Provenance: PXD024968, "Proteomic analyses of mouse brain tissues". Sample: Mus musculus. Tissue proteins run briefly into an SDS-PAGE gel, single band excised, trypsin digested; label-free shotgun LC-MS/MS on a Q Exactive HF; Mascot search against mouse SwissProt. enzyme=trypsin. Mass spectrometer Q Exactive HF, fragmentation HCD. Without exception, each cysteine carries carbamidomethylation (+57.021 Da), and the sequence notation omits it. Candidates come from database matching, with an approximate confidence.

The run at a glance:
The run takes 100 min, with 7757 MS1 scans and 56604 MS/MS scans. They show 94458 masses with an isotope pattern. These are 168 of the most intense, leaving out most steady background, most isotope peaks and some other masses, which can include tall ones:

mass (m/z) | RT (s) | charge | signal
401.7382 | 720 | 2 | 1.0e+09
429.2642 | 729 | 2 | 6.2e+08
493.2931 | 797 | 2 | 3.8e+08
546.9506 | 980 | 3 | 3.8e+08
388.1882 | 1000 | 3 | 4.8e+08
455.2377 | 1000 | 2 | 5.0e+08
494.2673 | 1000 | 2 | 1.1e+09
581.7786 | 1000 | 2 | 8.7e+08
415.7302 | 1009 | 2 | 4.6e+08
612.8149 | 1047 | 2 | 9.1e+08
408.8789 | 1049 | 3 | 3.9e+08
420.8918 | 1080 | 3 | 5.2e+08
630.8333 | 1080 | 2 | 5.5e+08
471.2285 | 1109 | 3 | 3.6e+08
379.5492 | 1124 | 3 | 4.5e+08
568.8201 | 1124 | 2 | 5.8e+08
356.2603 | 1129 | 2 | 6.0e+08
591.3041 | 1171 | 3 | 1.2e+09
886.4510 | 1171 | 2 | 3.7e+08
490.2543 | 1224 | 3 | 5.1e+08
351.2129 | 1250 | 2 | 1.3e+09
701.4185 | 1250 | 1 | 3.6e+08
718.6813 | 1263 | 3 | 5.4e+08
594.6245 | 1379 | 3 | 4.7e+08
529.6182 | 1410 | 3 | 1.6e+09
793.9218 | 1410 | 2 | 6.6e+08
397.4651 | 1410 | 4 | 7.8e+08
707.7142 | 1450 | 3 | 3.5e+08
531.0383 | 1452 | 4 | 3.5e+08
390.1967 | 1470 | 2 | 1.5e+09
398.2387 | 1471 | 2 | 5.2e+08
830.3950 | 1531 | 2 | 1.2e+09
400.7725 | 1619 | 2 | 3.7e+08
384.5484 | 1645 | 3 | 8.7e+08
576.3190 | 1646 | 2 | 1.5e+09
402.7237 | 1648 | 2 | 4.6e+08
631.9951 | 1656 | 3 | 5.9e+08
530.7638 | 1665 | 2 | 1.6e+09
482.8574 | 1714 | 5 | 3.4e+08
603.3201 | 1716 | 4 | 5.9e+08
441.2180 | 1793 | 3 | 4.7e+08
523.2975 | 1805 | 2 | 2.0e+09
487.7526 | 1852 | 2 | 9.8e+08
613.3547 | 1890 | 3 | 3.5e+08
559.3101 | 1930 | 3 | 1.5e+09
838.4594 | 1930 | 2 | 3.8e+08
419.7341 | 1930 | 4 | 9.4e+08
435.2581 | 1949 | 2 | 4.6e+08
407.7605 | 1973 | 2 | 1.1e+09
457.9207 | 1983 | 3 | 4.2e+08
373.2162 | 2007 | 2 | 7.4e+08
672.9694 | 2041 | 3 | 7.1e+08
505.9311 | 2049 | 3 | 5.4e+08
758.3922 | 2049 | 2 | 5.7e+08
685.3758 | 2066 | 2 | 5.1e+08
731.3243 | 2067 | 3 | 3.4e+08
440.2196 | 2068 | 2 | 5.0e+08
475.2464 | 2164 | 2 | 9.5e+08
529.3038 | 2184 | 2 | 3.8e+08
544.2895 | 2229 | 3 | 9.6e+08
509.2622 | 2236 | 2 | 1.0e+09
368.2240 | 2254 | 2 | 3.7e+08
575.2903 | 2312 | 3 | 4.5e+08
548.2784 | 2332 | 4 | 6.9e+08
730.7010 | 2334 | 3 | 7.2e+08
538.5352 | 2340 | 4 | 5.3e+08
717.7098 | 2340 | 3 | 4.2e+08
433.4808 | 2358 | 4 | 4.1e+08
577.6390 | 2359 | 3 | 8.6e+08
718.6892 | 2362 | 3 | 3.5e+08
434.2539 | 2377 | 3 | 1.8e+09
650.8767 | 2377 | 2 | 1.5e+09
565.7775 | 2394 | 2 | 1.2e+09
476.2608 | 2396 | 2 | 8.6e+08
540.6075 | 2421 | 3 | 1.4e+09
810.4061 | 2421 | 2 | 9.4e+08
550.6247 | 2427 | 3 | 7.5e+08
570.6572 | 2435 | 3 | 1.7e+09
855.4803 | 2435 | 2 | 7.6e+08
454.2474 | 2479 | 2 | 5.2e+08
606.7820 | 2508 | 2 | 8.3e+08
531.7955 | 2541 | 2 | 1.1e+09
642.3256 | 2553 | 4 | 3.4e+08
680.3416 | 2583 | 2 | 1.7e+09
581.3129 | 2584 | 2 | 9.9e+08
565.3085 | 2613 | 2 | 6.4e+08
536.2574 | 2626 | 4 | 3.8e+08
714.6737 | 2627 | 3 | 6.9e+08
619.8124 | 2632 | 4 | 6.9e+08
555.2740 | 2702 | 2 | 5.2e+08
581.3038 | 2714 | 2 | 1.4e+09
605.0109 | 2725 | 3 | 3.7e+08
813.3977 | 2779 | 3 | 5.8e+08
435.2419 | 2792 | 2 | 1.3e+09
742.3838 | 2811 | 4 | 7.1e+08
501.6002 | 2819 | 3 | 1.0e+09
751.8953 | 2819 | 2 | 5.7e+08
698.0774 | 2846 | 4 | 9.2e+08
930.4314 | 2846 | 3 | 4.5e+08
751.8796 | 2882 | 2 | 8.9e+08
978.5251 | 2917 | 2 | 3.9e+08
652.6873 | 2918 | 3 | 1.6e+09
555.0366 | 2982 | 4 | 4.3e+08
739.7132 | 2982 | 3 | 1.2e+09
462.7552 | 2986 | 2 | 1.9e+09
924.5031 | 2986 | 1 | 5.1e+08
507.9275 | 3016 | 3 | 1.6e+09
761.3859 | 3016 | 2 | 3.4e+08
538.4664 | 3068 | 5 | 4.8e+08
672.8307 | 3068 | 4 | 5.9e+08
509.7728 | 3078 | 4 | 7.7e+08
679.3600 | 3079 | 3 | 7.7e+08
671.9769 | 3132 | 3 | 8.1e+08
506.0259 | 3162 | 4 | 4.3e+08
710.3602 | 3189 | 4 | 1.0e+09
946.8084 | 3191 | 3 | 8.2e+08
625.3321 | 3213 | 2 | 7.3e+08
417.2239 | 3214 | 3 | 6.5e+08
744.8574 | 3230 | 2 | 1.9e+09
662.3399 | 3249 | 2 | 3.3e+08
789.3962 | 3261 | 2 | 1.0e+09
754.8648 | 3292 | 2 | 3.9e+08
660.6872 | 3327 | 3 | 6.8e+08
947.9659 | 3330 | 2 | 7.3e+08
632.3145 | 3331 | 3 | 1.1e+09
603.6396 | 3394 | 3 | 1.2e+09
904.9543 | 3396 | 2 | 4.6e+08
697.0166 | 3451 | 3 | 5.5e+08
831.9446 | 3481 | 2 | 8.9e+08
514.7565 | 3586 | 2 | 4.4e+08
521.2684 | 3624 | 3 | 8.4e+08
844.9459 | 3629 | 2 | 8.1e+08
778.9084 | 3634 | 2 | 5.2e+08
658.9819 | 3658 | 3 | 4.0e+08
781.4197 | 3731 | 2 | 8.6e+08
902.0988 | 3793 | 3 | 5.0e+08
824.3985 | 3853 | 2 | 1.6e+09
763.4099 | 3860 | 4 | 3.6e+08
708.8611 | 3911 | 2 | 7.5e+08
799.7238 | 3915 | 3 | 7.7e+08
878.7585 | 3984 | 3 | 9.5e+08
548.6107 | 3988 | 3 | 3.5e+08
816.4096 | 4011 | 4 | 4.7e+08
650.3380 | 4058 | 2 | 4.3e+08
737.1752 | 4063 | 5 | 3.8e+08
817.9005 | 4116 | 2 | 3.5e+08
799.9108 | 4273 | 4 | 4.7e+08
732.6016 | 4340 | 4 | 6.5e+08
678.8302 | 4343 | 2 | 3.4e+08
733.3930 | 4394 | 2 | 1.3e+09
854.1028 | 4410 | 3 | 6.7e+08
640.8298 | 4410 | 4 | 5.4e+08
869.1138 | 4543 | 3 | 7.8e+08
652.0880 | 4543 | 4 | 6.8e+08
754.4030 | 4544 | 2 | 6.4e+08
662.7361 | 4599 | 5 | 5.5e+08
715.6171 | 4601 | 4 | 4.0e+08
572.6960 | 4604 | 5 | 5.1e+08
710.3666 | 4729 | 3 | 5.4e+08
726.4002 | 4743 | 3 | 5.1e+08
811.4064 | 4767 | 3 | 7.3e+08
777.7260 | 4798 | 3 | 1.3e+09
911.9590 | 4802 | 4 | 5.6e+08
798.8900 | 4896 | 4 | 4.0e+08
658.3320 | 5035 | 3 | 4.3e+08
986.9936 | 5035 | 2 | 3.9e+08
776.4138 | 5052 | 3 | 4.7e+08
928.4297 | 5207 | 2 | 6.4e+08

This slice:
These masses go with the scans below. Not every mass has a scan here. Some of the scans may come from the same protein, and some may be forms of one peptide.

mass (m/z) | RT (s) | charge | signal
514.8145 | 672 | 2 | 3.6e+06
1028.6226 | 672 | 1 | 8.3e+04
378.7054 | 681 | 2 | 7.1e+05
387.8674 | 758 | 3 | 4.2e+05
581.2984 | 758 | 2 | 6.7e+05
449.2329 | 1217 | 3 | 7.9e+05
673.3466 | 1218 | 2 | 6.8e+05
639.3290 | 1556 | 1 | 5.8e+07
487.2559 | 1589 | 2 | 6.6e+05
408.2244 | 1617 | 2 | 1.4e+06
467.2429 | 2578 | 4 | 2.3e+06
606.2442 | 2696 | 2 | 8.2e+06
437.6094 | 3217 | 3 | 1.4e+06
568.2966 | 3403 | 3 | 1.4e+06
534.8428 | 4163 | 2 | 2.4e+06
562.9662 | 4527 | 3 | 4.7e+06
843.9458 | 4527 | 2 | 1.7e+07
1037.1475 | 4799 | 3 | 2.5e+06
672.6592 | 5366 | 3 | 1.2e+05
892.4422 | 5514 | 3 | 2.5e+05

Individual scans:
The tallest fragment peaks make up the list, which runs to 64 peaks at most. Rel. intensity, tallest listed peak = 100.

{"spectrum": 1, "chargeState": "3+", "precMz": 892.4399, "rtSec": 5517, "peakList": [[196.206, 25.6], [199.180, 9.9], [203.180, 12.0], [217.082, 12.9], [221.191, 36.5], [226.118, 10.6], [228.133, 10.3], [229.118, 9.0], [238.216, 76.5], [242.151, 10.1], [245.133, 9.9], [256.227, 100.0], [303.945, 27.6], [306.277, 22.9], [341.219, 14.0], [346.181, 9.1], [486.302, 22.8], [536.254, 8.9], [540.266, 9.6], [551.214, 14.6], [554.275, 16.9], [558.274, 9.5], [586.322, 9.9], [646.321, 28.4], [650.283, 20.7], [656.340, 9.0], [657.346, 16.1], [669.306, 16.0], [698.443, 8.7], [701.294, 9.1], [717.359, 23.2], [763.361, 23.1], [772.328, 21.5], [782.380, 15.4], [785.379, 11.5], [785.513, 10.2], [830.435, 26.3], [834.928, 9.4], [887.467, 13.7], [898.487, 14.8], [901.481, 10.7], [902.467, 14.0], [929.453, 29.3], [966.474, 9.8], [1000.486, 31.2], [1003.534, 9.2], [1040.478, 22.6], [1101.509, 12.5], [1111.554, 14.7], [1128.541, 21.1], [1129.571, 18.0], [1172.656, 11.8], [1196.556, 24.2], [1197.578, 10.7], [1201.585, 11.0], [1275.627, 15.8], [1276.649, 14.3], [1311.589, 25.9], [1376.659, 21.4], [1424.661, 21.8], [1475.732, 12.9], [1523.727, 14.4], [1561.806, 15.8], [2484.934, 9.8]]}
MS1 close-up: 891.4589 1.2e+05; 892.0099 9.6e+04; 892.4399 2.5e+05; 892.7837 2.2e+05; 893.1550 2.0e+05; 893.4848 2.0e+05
Peak assignments: y4 = 554.28, y5 +D = 669.31, y6 +I = 782.38, y7 +F = 929.45, y8 +A = 1000.49, y9 +Q = 1128.54, y10 +F = 1275.63, y11 +T = 1376.66, y12 +V = 1475.73, y16 2+ = 887.47, b2 +IM = 245.13, b3 +T = 346.18, b11 = 1101.51, b5-H2O = 558.27, int(AGV) = 228.13
Ranking:
1) IMTMVDPNAAGVVTFQAFIDFMTR (99%)

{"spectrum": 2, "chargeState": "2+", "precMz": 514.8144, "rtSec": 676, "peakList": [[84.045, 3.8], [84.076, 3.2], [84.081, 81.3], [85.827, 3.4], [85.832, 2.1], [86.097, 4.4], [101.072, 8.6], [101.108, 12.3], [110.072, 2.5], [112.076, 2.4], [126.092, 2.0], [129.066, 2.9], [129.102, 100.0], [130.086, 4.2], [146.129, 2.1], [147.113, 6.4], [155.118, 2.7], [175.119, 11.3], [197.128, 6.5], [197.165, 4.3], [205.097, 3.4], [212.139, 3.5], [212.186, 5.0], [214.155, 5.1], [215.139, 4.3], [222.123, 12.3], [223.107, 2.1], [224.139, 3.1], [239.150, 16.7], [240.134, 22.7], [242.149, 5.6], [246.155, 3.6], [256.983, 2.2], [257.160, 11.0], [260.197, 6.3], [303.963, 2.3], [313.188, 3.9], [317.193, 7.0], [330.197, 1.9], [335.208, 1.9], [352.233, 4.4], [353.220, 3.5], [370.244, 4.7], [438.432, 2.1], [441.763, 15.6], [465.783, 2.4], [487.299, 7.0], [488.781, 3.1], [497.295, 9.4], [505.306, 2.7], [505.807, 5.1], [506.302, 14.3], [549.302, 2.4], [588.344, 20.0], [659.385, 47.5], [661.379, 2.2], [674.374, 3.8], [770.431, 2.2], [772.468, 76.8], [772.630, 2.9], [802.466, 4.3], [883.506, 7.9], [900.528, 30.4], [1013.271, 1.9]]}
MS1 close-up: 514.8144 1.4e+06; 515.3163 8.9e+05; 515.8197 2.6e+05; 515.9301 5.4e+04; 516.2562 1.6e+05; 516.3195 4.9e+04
Peak assignments: y1 +K = 147.11, y2 +L = 260.20, y5 +RDQ = 659.39, y5 2+ = 330.20, y6 +I = 772.47, b2 +QK = 257.16, b3 +I = 370.24, b7 2+ = 441.76, y1-H2O = 129.10, y1-NH3 = 130.09, b2-H2O = 239.15, b2-NH3 = 240.13, b3-H2O = 352.23, b3-NH3 = 353.22, a1 = 101.07, precursor-H2O 2+ = 505.81, precursor-NH3 2+ = 506.30, imm. Q-NH3 = 84.05, imm. K-NH3 = 84.08, imm. L/I = 86.10, imm. K = 101.11
Ranking:
1) QKIRDQLK (90%)

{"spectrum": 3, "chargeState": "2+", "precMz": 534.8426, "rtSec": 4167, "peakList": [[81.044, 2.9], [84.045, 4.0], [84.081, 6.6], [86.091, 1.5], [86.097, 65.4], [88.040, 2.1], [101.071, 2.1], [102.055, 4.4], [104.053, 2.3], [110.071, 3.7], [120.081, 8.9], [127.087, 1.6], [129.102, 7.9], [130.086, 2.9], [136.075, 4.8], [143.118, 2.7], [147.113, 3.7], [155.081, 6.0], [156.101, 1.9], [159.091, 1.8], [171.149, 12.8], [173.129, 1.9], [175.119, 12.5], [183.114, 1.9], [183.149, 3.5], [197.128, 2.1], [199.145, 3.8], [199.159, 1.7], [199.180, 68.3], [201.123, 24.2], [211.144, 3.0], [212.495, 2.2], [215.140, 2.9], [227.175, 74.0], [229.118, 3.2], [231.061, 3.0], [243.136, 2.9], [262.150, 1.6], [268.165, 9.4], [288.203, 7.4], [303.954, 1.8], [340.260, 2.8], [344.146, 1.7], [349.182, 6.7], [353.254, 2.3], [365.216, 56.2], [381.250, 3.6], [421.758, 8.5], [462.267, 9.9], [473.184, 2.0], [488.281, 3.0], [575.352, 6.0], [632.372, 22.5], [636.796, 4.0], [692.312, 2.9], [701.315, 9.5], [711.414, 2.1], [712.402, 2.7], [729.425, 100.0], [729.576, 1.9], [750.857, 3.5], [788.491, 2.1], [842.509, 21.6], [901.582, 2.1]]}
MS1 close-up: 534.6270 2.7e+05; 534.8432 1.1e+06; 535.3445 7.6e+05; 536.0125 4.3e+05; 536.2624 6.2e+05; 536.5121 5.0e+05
Peak assignments: y1 +R = 175.12, y2 +S = 262.15, y3 +S = 349.18, y4 +I = 462.27, y5 +L = 575.35, y6 +G = 632.37, y7 +P = 729.43, y7 2+ = 365.22, y8 +L = 842.51, y8 2+ = 421.76, b2 +LI = 227.18, b3 +L = 340.26, y7-H2O = 711.41, y7-NH3 = 712.40, a2 = 199.18, int(PG-CO) = 127.09, int(PG) = 155.08, int(IS-CO) = 173.13, int(IS-H2O) = 183.11, int(LP-CO) = 183.15, int(IS) = 201.12, int(LP) = 211.14, int(LPG) = 268.17, int(ILPG) = 381.25, imm. L/I = 86.10
Ranking:
1) LILPGLISSR (99%)

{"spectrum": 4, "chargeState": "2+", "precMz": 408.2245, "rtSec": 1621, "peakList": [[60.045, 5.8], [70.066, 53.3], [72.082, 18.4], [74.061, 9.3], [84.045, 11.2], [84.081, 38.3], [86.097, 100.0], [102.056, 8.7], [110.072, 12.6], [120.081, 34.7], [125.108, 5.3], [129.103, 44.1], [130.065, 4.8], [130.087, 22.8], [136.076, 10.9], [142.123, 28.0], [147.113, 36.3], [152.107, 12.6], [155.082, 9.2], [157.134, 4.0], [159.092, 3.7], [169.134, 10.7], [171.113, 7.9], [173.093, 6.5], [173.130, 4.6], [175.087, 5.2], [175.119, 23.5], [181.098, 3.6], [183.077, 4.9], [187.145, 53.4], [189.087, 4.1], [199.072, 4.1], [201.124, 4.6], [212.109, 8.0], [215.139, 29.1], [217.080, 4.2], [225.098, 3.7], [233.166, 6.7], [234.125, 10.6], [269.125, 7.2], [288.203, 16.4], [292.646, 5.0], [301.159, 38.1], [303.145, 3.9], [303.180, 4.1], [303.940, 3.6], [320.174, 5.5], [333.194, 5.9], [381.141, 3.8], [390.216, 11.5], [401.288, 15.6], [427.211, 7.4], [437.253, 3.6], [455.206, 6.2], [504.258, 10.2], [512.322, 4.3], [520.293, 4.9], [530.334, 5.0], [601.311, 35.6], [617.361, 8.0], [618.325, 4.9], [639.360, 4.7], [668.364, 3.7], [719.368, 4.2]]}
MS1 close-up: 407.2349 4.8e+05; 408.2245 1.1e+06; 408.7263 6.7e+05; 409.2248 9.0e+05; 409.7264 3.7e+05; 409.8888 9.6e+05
Peak assignments: y1 +K = 147.11, y2 +W = 333.19, y3 +G = 390.22, y4 +N = 504.26, y5 +P = 601.31, y5 2+ = 301.16, b2 +LT = 215.14, y1-H2O = 129.10, y1-NH3 = 130.09, y5-NH3 2+ = 292.65, a2 = 187.15, int(PNG) = 269.13, int(PNGW) = 455.21, imm. P = 70.07, imm. T = 74.06, imm. K-NH3 = 84.08, imm. L/I = 86.10, imm. W = 159.09
Ranking:
1) LTPNGWK (99%)

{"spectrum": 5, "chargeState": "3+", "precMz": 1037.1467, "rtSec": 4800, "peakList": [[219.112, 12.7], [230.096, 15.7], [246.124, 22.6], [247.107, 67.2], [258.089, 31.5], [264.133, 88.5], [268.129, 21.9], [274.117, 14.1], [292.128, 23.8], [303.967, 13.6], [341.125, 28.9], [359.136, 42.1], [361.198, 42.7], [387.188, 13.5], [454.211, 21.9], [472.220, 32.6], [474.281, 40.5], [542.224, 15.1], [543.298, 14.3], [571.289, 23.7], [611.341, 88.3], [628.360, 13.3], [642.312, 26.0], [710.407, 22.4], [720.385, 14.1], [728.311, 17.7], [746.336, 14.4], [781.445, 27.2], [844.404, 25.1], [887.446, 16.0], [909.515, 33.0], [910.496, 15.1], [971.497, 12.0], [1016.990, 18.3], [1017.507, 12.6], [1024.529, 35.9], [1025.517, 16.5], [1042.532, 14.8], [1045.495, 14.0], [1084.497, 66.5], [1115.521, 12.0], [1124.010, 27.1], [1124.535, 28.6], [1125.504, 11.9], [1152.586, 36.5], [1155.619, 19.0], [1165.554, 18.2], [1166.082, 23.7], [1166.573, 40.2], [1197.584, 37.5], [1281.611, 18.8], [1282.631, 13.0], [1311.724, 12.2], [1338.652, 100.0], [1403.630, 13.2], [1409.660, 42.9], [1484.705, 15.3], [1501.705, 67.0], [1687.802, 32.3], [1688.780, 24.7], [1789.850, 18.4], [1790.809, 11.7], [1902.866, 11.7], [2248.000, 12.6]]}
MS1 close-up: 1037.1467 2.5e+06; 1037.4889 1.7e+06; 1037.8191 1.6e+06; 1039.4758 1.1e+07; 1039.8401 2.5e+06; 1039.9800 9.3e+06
Peak assignments: y2 +WR = 361.20, y3 +L = 474.28, y4 +H = 611.34, y5 +V = 710.41, y6 +A = 781.45, y7 +Q = 909.52, y8 +D = 1024.53, y9 +Q = 1152.59, y10 +E = 1281.61, y11 +G = 1338.65, y12 +Y = 1501.71, y13 +W = 1687.80, y13 2+ = 844.40, y15 +NT = 1902.87, y18 2+ +GTW = 1124.01, b2 +QY = 292.13, y12-NH3 = 1484.71, y18-NH3 2+ = 1115.52, b2-H2O = 274.12, b12-H2O = 1403.63, a2 = 264.13, int(PC-CO) = 230.10, int(PC) = 258.09, int(PCT-H2O) = 341.13, int(PCT) = 359.14, int(PCTL) = 472.22, int(PCTLV) = 571.29
Ranking:
1) QYPCTLVGTWNTWYGEQDQAVHLWR with an M+1 precursor (30%)
2) QYPCTLVGTWN(+0.98)TWYGEQDQAVHLWR (30%)

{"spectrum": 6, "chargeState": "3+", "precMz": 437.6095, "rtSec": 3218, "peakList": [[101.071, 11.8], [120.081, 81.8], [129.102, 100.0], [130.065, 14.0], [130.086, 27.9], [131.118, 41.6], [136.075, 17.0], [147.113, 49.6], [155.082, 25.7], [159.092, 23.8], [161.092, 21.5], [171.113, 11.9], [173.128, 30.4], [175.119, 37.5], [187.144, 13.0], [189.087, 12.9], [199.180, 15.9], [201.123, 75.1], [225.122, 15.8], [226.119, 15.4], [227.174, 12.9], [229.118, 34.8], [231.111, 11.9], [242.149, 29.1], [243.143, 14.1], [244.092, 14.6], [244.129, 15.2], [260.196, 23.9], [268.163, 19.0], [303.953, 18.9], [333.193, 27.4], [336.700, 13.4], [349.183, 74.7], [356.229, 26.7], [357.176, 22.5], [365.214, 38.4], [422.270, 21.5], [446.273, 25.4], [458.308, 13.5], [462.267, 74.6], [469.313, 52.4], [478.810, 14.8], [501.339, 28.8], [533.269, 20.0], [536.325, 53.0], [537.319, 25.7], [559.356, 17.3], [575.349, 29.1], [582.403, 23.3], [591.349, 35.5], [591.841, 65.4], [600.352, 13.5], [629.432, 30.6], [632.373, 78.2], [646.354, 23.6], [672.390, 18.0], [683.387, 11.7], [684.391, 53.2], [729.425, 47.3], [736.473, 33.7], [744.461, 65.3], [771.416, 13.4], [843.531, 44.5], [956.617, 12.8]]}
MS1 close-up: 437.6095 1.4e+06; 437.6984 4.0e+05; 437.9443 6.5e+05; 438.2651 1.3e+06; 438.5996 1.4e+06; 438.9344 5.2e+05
Compared with scan 3, the neutral mass is about 242.14 Da heavier. Recurring here: that scan's y1, y3, y4, y5, y6, y7 and y7 2+. Moved by the same mass: that scan's b2 to 469.31 (b4 here).
Peak assignments: y1 +R = 175.12, y3 +SS = 349.18, y4 +I = 462.27, y5 +L = 575.35, y6 +G = 632.37, y7 +P = 729.43, y7 2+ = 365.21, b2 +NK = 243.14, b3 +L = 356.23, b4 +I = 469.31, b7 +LPG = 736.47, b2-NH3 = 226.12, int(LPG) = 268.16
Ranking:
1) NKLILPGLISSR (99%)

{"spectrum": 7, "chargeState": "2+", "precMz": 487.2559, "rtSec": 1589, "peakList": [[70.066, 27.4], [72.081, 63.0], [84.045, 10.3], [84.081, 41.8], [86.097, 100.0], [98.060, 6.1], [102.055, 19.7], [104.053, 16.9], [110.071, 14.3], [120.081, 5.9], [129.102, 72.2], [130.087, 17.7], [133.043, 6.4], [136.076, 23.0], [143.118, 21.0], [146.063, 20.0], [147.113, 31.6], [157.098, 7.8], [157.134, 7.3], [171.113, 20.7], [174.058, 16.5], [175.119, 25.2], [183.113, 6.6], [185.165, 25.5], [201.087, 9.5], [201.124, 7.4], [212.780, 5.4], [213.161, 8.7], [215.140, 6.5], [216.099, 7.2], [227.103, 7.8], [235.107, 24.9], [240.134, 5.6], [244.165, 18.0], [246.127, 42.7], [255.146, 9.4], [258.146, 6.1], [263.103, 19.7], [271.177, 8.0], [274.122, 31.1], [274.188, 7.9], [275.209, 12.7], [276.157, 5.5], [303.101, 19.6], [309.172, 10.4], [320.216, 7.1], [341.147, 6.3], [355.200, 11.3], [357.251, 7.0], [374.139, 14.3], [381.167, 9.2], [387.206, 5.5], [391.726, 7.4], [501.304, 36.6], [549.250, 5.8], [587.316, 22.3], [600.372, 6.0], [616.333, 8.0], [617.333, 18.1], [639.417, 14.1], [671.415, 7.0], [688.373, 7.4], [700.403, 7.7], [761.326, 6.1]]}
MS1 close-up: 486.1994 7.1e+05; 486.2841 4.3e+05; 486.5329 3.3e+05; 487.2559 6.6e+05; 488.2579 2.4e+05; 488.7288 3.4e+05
Peak assignments: y1 +K = 147.11, y2 +K = 275.21, y4 +PE = 501.30, y5 +V = 600.37, y6 +A = 671.42, b1 +(+42.01)-M = 174.06, b2 +E = 303.10, b3 +A = 374.14, y1-H2O = 129.10, y1-NH3 = 130.09, y7-H2O 2+ = 391.73, a1 = 146.06, int(PEK) = 355.20, imm. P = 70.07, imm. V = 72.08, imm. E-H2O = 84.05, imm. K-NH3 = 84.08, imm. E = 102.06, imm. M = 104.05
Ranking:
1) (+42.01)-MEAVPEKK (99%)

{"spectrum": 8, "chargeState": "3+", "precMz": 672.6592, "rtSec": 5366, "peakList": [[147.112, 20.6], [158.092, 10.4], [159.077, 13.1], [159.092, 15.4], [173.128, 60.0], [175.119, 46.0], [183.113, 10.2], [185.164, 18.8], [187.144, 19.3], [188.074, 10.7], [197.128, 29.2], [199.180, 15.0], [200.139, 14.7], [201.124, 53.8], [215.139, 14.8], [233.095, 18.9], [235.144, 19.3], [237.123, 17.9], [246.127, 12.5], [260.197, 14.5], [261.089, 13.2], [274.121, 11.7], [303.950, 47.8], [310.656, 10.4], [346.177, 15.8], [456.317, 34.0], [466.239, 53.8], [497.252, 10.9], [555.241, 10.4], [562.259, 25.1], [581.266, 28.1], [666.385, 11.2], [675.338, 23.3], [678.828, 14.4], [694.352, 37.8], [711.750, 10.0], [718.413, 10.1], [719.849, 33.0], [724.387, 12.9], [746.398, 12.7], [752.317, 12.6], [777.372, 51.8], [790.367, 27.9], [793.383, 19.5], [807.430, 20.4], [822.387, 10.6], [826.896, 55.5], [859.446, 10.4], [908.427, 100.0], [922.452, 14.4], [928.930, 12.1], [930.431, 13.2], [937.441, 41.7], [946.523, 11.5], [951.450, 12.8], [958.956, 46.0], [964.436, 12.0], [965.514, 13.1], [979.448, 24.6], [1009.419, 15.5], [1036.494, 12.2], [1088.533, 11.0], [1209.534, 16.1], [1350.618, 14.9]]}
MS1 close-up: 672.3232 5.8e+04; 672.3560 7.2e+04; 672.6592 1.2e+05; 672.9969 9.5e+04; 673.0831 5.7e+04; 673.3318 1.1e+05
Peak assignments: y1 +R = 175.12, y3 +QY = 466.24, y4 +D = 581.27, y5 +L = 694.35, y6 +I = 807.43, y7 +D = 922.45, y12 2+ = 777.37, y13 2+ +V = 826.90, y14 2+ +Y = 908.43, y15 2+ +T = 958.96, b2 +VT = 201.12, b10 = 1209.53, y1-NH3 = 158.09, b2-H2O = 183.11, b3-H2O = 346.18, a2 = 173.13
Ranking:
1) VTYVDFLAYDILDQYR with a sodium ion in place of a proton (+21.982 Da); the site is not settled (90%)

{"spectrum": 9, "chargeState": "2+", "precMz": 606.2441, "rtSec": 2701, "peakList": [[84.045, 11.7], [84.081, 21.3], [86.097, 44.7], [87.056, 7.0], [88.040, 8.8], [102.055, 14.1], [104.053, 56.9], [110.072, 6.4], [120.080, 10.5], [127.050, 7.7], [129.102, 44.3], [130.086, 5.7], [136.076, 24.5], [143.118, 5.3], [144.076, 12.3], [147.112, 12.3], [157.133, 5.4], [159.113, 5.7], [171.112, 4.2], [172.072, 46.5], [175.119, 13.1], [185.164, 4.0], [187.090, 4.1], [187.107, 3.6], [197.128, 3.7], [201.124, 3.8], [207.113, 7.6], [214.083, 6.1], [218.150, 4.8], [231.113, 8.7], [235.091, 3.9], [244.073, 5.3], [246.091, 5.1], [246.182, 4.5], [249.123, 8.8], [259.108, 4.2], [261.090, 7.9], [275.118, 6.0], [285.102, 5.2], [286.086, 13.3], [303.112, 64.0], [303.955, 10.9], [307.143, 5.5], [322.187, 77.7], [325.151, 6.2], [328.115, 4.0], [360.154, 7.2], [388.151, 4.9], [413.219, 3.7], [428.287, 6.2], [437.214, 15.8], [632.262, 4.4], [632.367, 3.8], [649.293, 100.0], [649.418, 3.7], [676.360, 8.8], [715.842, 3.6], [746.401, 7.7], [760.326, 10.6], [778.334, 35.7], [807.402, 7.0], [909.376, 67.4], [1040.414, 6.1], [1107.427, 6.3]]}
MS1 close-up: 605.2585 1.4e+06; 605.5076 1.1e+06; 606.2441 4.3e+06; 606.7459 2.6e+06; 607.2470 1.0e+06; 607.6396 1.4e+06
Peak assignments: y1 +R = 175.12, y2 +F = 322.19, y3 +D = 437.21, y5 +PD = 649.29, y5 2+ = 325.15, y6 +E = 778.33, y7 +M = 909.38, y8 +M = 1040.41, b2 +NG = 172.07, b3 +M = 303.11, y5-NH3 = 632.26, y6-H2O = 760.33, b3-H2O = 285.10, b3-NH3 = 286.09, a1 = 87.06, a2 = 144.08, a3 = 275.12, int(ME) = 261.09, int(PDD) = 328.12, imm. E-H2O = 84.05, imm. D = 88.04, imm. E = 102.06, imm. M = 104.05, imm. F = 120.08
Ranking:
1) NGMMEPDDFR (99%)

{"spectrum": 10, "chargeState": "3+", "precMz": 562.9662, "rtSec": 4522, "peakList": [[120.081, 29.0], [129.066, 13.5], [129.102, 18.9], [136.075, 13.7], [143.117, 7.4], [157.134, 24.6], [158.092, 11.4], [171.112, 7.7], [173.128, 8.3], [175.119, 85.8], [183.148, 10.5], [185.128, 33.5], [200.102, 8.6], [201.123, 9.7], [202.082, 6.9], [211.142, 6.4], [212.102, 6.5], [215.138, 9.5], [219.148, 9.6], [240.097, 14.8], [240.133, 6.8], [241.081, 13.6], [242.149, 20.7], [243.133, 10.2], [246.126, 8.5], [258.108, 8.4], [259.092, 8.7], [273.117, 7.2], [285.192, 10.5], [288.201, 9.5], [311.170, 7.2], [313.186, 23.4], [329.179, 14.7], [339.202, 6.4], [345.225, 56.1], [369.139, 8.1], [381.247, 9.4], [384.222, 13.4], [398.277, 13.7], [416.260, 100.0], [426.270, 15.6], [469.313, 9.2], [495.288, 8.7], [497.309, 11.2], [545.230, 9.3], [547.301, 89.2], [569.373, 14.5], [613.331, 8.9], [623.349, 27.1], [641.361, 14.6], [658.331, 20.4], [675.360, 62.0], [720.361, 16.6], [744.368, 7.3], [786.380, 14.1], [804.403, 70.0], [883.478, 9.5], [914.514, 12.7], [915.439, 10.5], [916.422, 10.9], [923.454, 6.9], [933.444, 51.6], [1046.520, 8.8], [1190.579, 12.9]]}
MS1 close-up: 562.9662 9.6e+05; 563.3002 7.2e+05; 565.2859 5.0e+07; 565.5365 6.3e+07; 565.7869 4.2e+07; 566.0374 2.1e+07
Peak assignments: y1 +R = 175.12, y2 +L = 288.20, y3 +G = 345.23, y4 +A = 416.26, y5 +M = 547.30, y6 +Q = 675.36, y7 +E = 804.40, y8 +E = 933.44, y9 +L = 1046.52, y11 +GS = 1190.58, b2 +LA = 185.13, b4 +AG = 313.19, b5 +L = 426.27, b6 +A = 497.31, b8 +GS = 641.36, y1-NH3 = 158.09, y6-NH3 = 658.33, y8-H2O = 915.44, y8-NH3 = 916.42, b8-H2O = 623.35, a2 = 157.13, a4 = 285.19, a5 = 398.28, a6 = 469.31, int(AG) = 129.07, int(GL-CO) = 143.12, int(GL) = 171.11, int(SL-CO) = 173.13, int(AAG) = 200.10, int(SL) = 201.12, int(LE-CO) = 215.14, int(EQ-H2O) = 240.10, int(EE-H2O) = 241.08, int(AGL) = 242.15, int(LE) = 243.13, int(EQ) = 258.11, int(EE) = 259.09, int(LAGS) = 329.18
Ranking:
1) LAAGLAGSLEEQMAGLR (99%)

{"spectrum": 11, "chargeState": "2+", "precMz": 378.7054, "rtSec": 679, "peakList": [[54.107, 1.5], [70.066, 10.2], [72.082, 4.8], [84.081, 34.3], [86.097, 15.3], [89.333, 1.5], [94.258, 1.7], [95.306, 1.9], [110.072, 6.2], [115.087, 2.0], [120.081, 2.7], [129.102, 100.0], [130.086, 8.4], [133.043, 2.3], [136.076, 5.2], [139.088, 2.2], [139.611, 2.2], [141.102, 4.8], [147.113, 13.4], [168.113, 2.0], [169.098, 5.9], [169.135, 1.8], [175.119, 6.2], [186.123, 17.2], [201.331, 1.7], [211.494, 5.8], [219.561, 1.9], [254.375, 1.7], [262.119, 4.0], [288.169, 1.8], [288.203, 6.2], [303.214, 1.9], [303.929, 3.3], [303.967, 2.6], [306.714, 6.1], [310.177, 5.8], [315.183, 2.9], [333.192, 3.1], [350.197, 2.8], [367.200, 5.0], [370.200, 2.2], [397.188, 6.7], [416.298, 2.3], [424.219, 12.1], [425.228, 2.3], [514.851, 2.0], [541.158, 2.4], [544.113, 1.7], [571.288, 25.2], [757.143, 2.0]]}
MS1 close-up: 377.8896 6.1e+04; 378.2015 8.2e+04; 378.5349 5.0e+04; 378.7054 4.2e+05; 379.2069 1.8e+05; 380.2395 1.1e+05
Peak assignments: y1 +K = 147.11, y2 +Y = 310.18, y3 +G = 367.20, y4 +G = 424.22, y5 +F = 571.29, y6 2+ +K = 350.20, b2 +GK = 186.12, b3 +F = 333.19, y1-H2O = 129.10, y1-NH3 = 130.09, b2-H2O = 168.11, b2-NH3 = 169.10, b3-H2O = 315.18, int(FGG) = 262.12, imm. K-NH3 = 84.08, imm. F = 120.08, imm. Y = 136.08
Ranking:
1) GKFGGYK (99%)

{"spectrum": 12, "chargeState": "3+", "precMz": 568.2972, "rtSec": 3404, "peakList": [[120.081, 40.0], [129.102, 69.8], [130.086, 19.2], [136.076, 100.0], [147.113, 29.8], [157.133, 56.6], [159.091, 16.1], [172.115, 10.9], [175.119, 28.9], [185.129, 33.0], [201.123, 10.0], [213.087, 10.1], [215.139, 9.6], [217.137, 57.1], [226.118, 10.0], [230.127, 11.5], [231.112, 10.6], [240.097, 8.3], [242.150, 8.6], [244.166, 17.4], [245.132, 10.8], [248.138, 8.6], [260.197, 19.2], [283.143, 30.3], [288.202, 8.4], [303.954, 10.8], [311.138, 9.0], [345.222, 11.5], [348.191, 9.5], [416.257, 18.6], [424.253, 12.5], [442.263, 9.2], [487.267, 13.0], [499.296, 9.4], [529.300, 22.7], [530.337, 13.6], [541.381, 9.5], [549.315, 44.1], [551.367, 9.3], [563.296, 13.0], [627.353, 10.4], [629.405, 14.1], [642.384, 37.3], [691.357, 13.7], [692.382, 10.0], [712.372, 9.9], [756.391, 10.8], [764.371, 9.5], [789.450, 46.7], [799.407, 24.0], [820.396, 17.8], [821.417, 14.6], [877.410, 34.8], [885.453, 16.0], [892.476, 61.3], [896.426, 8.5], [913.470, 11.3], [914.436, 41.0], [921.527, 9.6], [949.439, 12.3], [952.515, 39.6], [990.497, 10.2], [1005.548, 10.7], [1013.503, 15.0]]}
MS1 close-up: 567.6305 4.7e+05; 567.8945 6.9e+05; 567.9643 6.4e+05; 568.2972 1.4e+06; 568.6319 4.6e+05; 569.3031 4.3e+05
Relative to scan 10, the neutral mass is about 15.99 Da heavier. Recurring here: scan 10's b2, y1, y2, y3 and y4. Shifted by that mass: that scan's y5 to 563.30, y6 to 691.36, y7 to 820.40, y8 to 949.44.
Peak assignments: y1 +R = 175.12, y2 +L = 288.20, y3 +G = 345.22, y4 +A = 416.26, y5 +M(+15.99) = 563.30, y6 +Q = 691.36, y7 +E = 820.40, y8 +E = 949.44, b2 +LA = 185.13, y5-CH4SO = 499.30, y6-CH4SO = 627.35, a2 = 157.13
Ranking:
1) LAAGLAGSLEEQM(+15.99)AGLR (99%)

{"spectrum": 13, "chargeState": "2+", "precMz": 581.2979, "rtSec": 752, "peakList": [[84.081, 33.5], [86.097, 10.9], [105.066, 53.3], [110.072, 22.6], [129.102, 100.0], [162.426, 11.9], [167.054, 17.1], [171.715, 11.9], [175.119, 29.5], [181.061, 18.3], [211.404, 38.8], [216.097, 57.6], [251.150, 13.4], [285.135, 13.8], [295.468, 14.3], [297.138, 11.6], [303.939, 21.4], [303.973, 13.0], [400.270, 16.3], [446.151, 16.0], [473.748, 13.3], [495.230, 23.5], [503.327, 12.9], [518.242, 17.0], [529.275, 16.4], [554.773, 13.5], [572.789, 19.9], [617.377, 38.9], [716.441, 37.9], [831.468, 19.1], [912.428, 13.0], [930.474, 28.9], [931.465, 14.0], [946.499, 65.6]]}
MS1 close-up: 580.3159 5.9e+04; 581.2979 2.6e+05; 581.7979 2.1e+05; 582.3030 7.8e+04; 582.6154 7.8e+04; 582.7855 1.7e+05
Peak assignments: y1 +R = 175.12, y4 +KIS = 503.33, y5 +N = 617.38, y6 +V = 716.44, y7 +D = 831.47, y8 +D = 946.50, y8 2+ = 473.75, b2 +SQ = 216.10, b4 +DD = 446.15, y9-NH3 2+ = 529.28, precursor-NH3 2+ = 572.79, imm. K-NH3 = 84.08, imm. L/I = 86.10
Ranking:
1) SQDDVNKISR (99%)

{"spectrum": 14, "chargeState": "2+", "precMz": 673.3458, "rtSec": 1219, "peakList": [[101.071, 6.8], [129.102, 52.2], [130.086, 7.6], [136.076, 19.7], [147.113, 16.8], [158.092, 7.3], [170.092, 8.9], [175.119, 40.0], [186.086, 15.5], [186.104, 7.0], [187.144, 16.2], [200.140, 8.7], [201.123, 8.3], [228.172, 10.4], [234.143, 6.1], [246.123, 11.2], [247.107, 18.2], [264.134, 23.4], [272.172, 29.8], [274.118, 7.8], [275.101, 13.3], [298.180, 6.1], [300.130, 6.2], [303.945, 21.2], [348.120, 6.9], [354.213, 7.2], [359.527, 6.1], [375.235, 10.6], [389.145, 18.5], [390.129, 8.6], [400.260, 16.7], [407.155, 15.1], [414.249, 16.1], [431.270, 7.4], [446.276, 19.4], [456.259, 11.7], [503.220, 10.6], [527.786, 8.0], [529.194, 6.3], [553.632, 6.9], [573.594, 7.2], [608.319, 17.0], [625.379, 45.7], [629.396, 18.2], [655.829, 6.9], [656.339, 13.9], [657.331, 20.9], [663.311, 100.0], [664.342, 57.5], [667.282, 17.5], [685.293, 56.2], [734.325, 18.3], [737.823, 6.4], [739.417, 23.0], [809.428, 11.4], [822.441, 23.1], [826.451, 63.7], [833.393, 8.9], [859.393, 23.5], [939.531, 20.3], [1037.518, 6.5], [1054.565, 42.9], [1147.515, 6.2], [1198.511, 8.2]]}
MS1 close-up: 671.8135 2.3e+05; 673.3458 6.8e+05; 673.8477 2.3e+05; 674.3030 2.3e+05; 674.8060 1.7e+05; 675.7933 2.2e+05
Peak assignments: y1 +R = 175.12, y2 +P = 272.17, y5 +PQK = 625.38, y6 +N = 739.42, y7 +S = 826.45, y8 +I = 939.53, y9 +D = 1054.57, y9 2+ = 527.79, b3 +QYD = 407.16, y1-NH3 = 158.09, y7-NH3 = 809.43, b2-H2O = 274.12, b2-NH3 = 275.10, b3-H2O = 389.15, b3-NH3 = 390.13, b4-NH3 = 503.22, a1 = 101.07, a2 = 264.13, precursor-H2O 2+ = 664.34, int(IS) = 201.12, int(PQK) = 354.21, imm. Y = 136.08
Ranking:
1) QYDISNPQKPR (99%)

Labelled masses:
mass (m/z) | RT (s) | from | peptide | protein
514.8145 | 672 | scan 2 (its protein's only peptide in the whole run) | QKIRDQLK | Septin1 (rests on one peptide)
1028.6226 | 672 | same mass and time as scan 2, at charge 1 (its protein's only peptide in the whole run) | QKIRDQLK | Septin1 (rests on one peptide)
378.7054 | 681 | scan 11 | GKFGGYK | Col14a1
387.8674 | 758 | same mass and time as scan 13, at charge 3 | SQDDVNKISR | Col14a1
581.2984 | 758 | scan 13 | SQDDVNKISR | Col14a1
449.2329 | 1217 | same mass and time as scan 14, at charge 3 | QYDISNPQKPR | Selenbp1 (or a close relative)
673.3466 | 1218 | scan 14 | QYDISNPQKPR | Selenbp1 (or a close relative)
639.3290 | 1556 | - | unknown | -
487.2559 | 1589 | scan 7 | (+42.01)-MEAVPEKK | Rpl7
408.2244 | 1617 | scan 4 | LTPNGWK | Decr1
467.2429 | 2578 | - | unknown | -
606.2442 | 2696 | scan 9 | NGMMEPDDFR | Actn3
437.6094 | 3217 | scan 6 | NKLILPGLISSR | Selenbp1 (or a close relative)
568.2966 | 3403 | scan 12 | LAAGLAGSLEEQM(+15.99)AGLR | Actn3
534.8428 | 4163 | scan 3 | LILPGLISSR | Selenbp1 (or a close relative)
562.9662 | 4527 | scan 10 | LAAGLAGSLEEQMAGLR | Actn3
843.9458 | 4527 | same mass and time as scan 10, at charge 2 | LAAGLAGSLEEQMAGLR | Actn3
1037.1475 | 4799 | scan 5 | QYPCTLVGTWNTWYGEQDQAVHLWR with an M+1 precursor (only a guess) | Nipsnap2, if the peptide is right
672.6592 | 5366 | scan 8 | VTYVDFLAYDILDQYR with a sodium ion in place of a proton (+21.982 Da) (unlocalised) | Gstm1 (or a close relative)
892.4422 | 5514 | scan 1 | IMTMVDPNAAGVVTFQAFIDFMTR | Actn3

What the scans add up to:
- Scans 1, 9, 10 and 12: 3 peptides of Alpha-actinin-3 (Actn3, O88990). These scans cover residues 669-685, 776-785 and 803-826 of its 900 residues.
- Scans 3, 6 and 14: 3 peptides of Methanethiol oxidase (Selenbp1, P17563). These scans cover residues 92-103 and 334-344 of its 472 residues. Each could also come from a close relative.
- Scans 11 and 13: 2 peptides of Collagen alpha-1(XIV) chain (Col14a1, Q80X19). These scans cover residues 55-61 and 1147-1156 of its 1797 residues.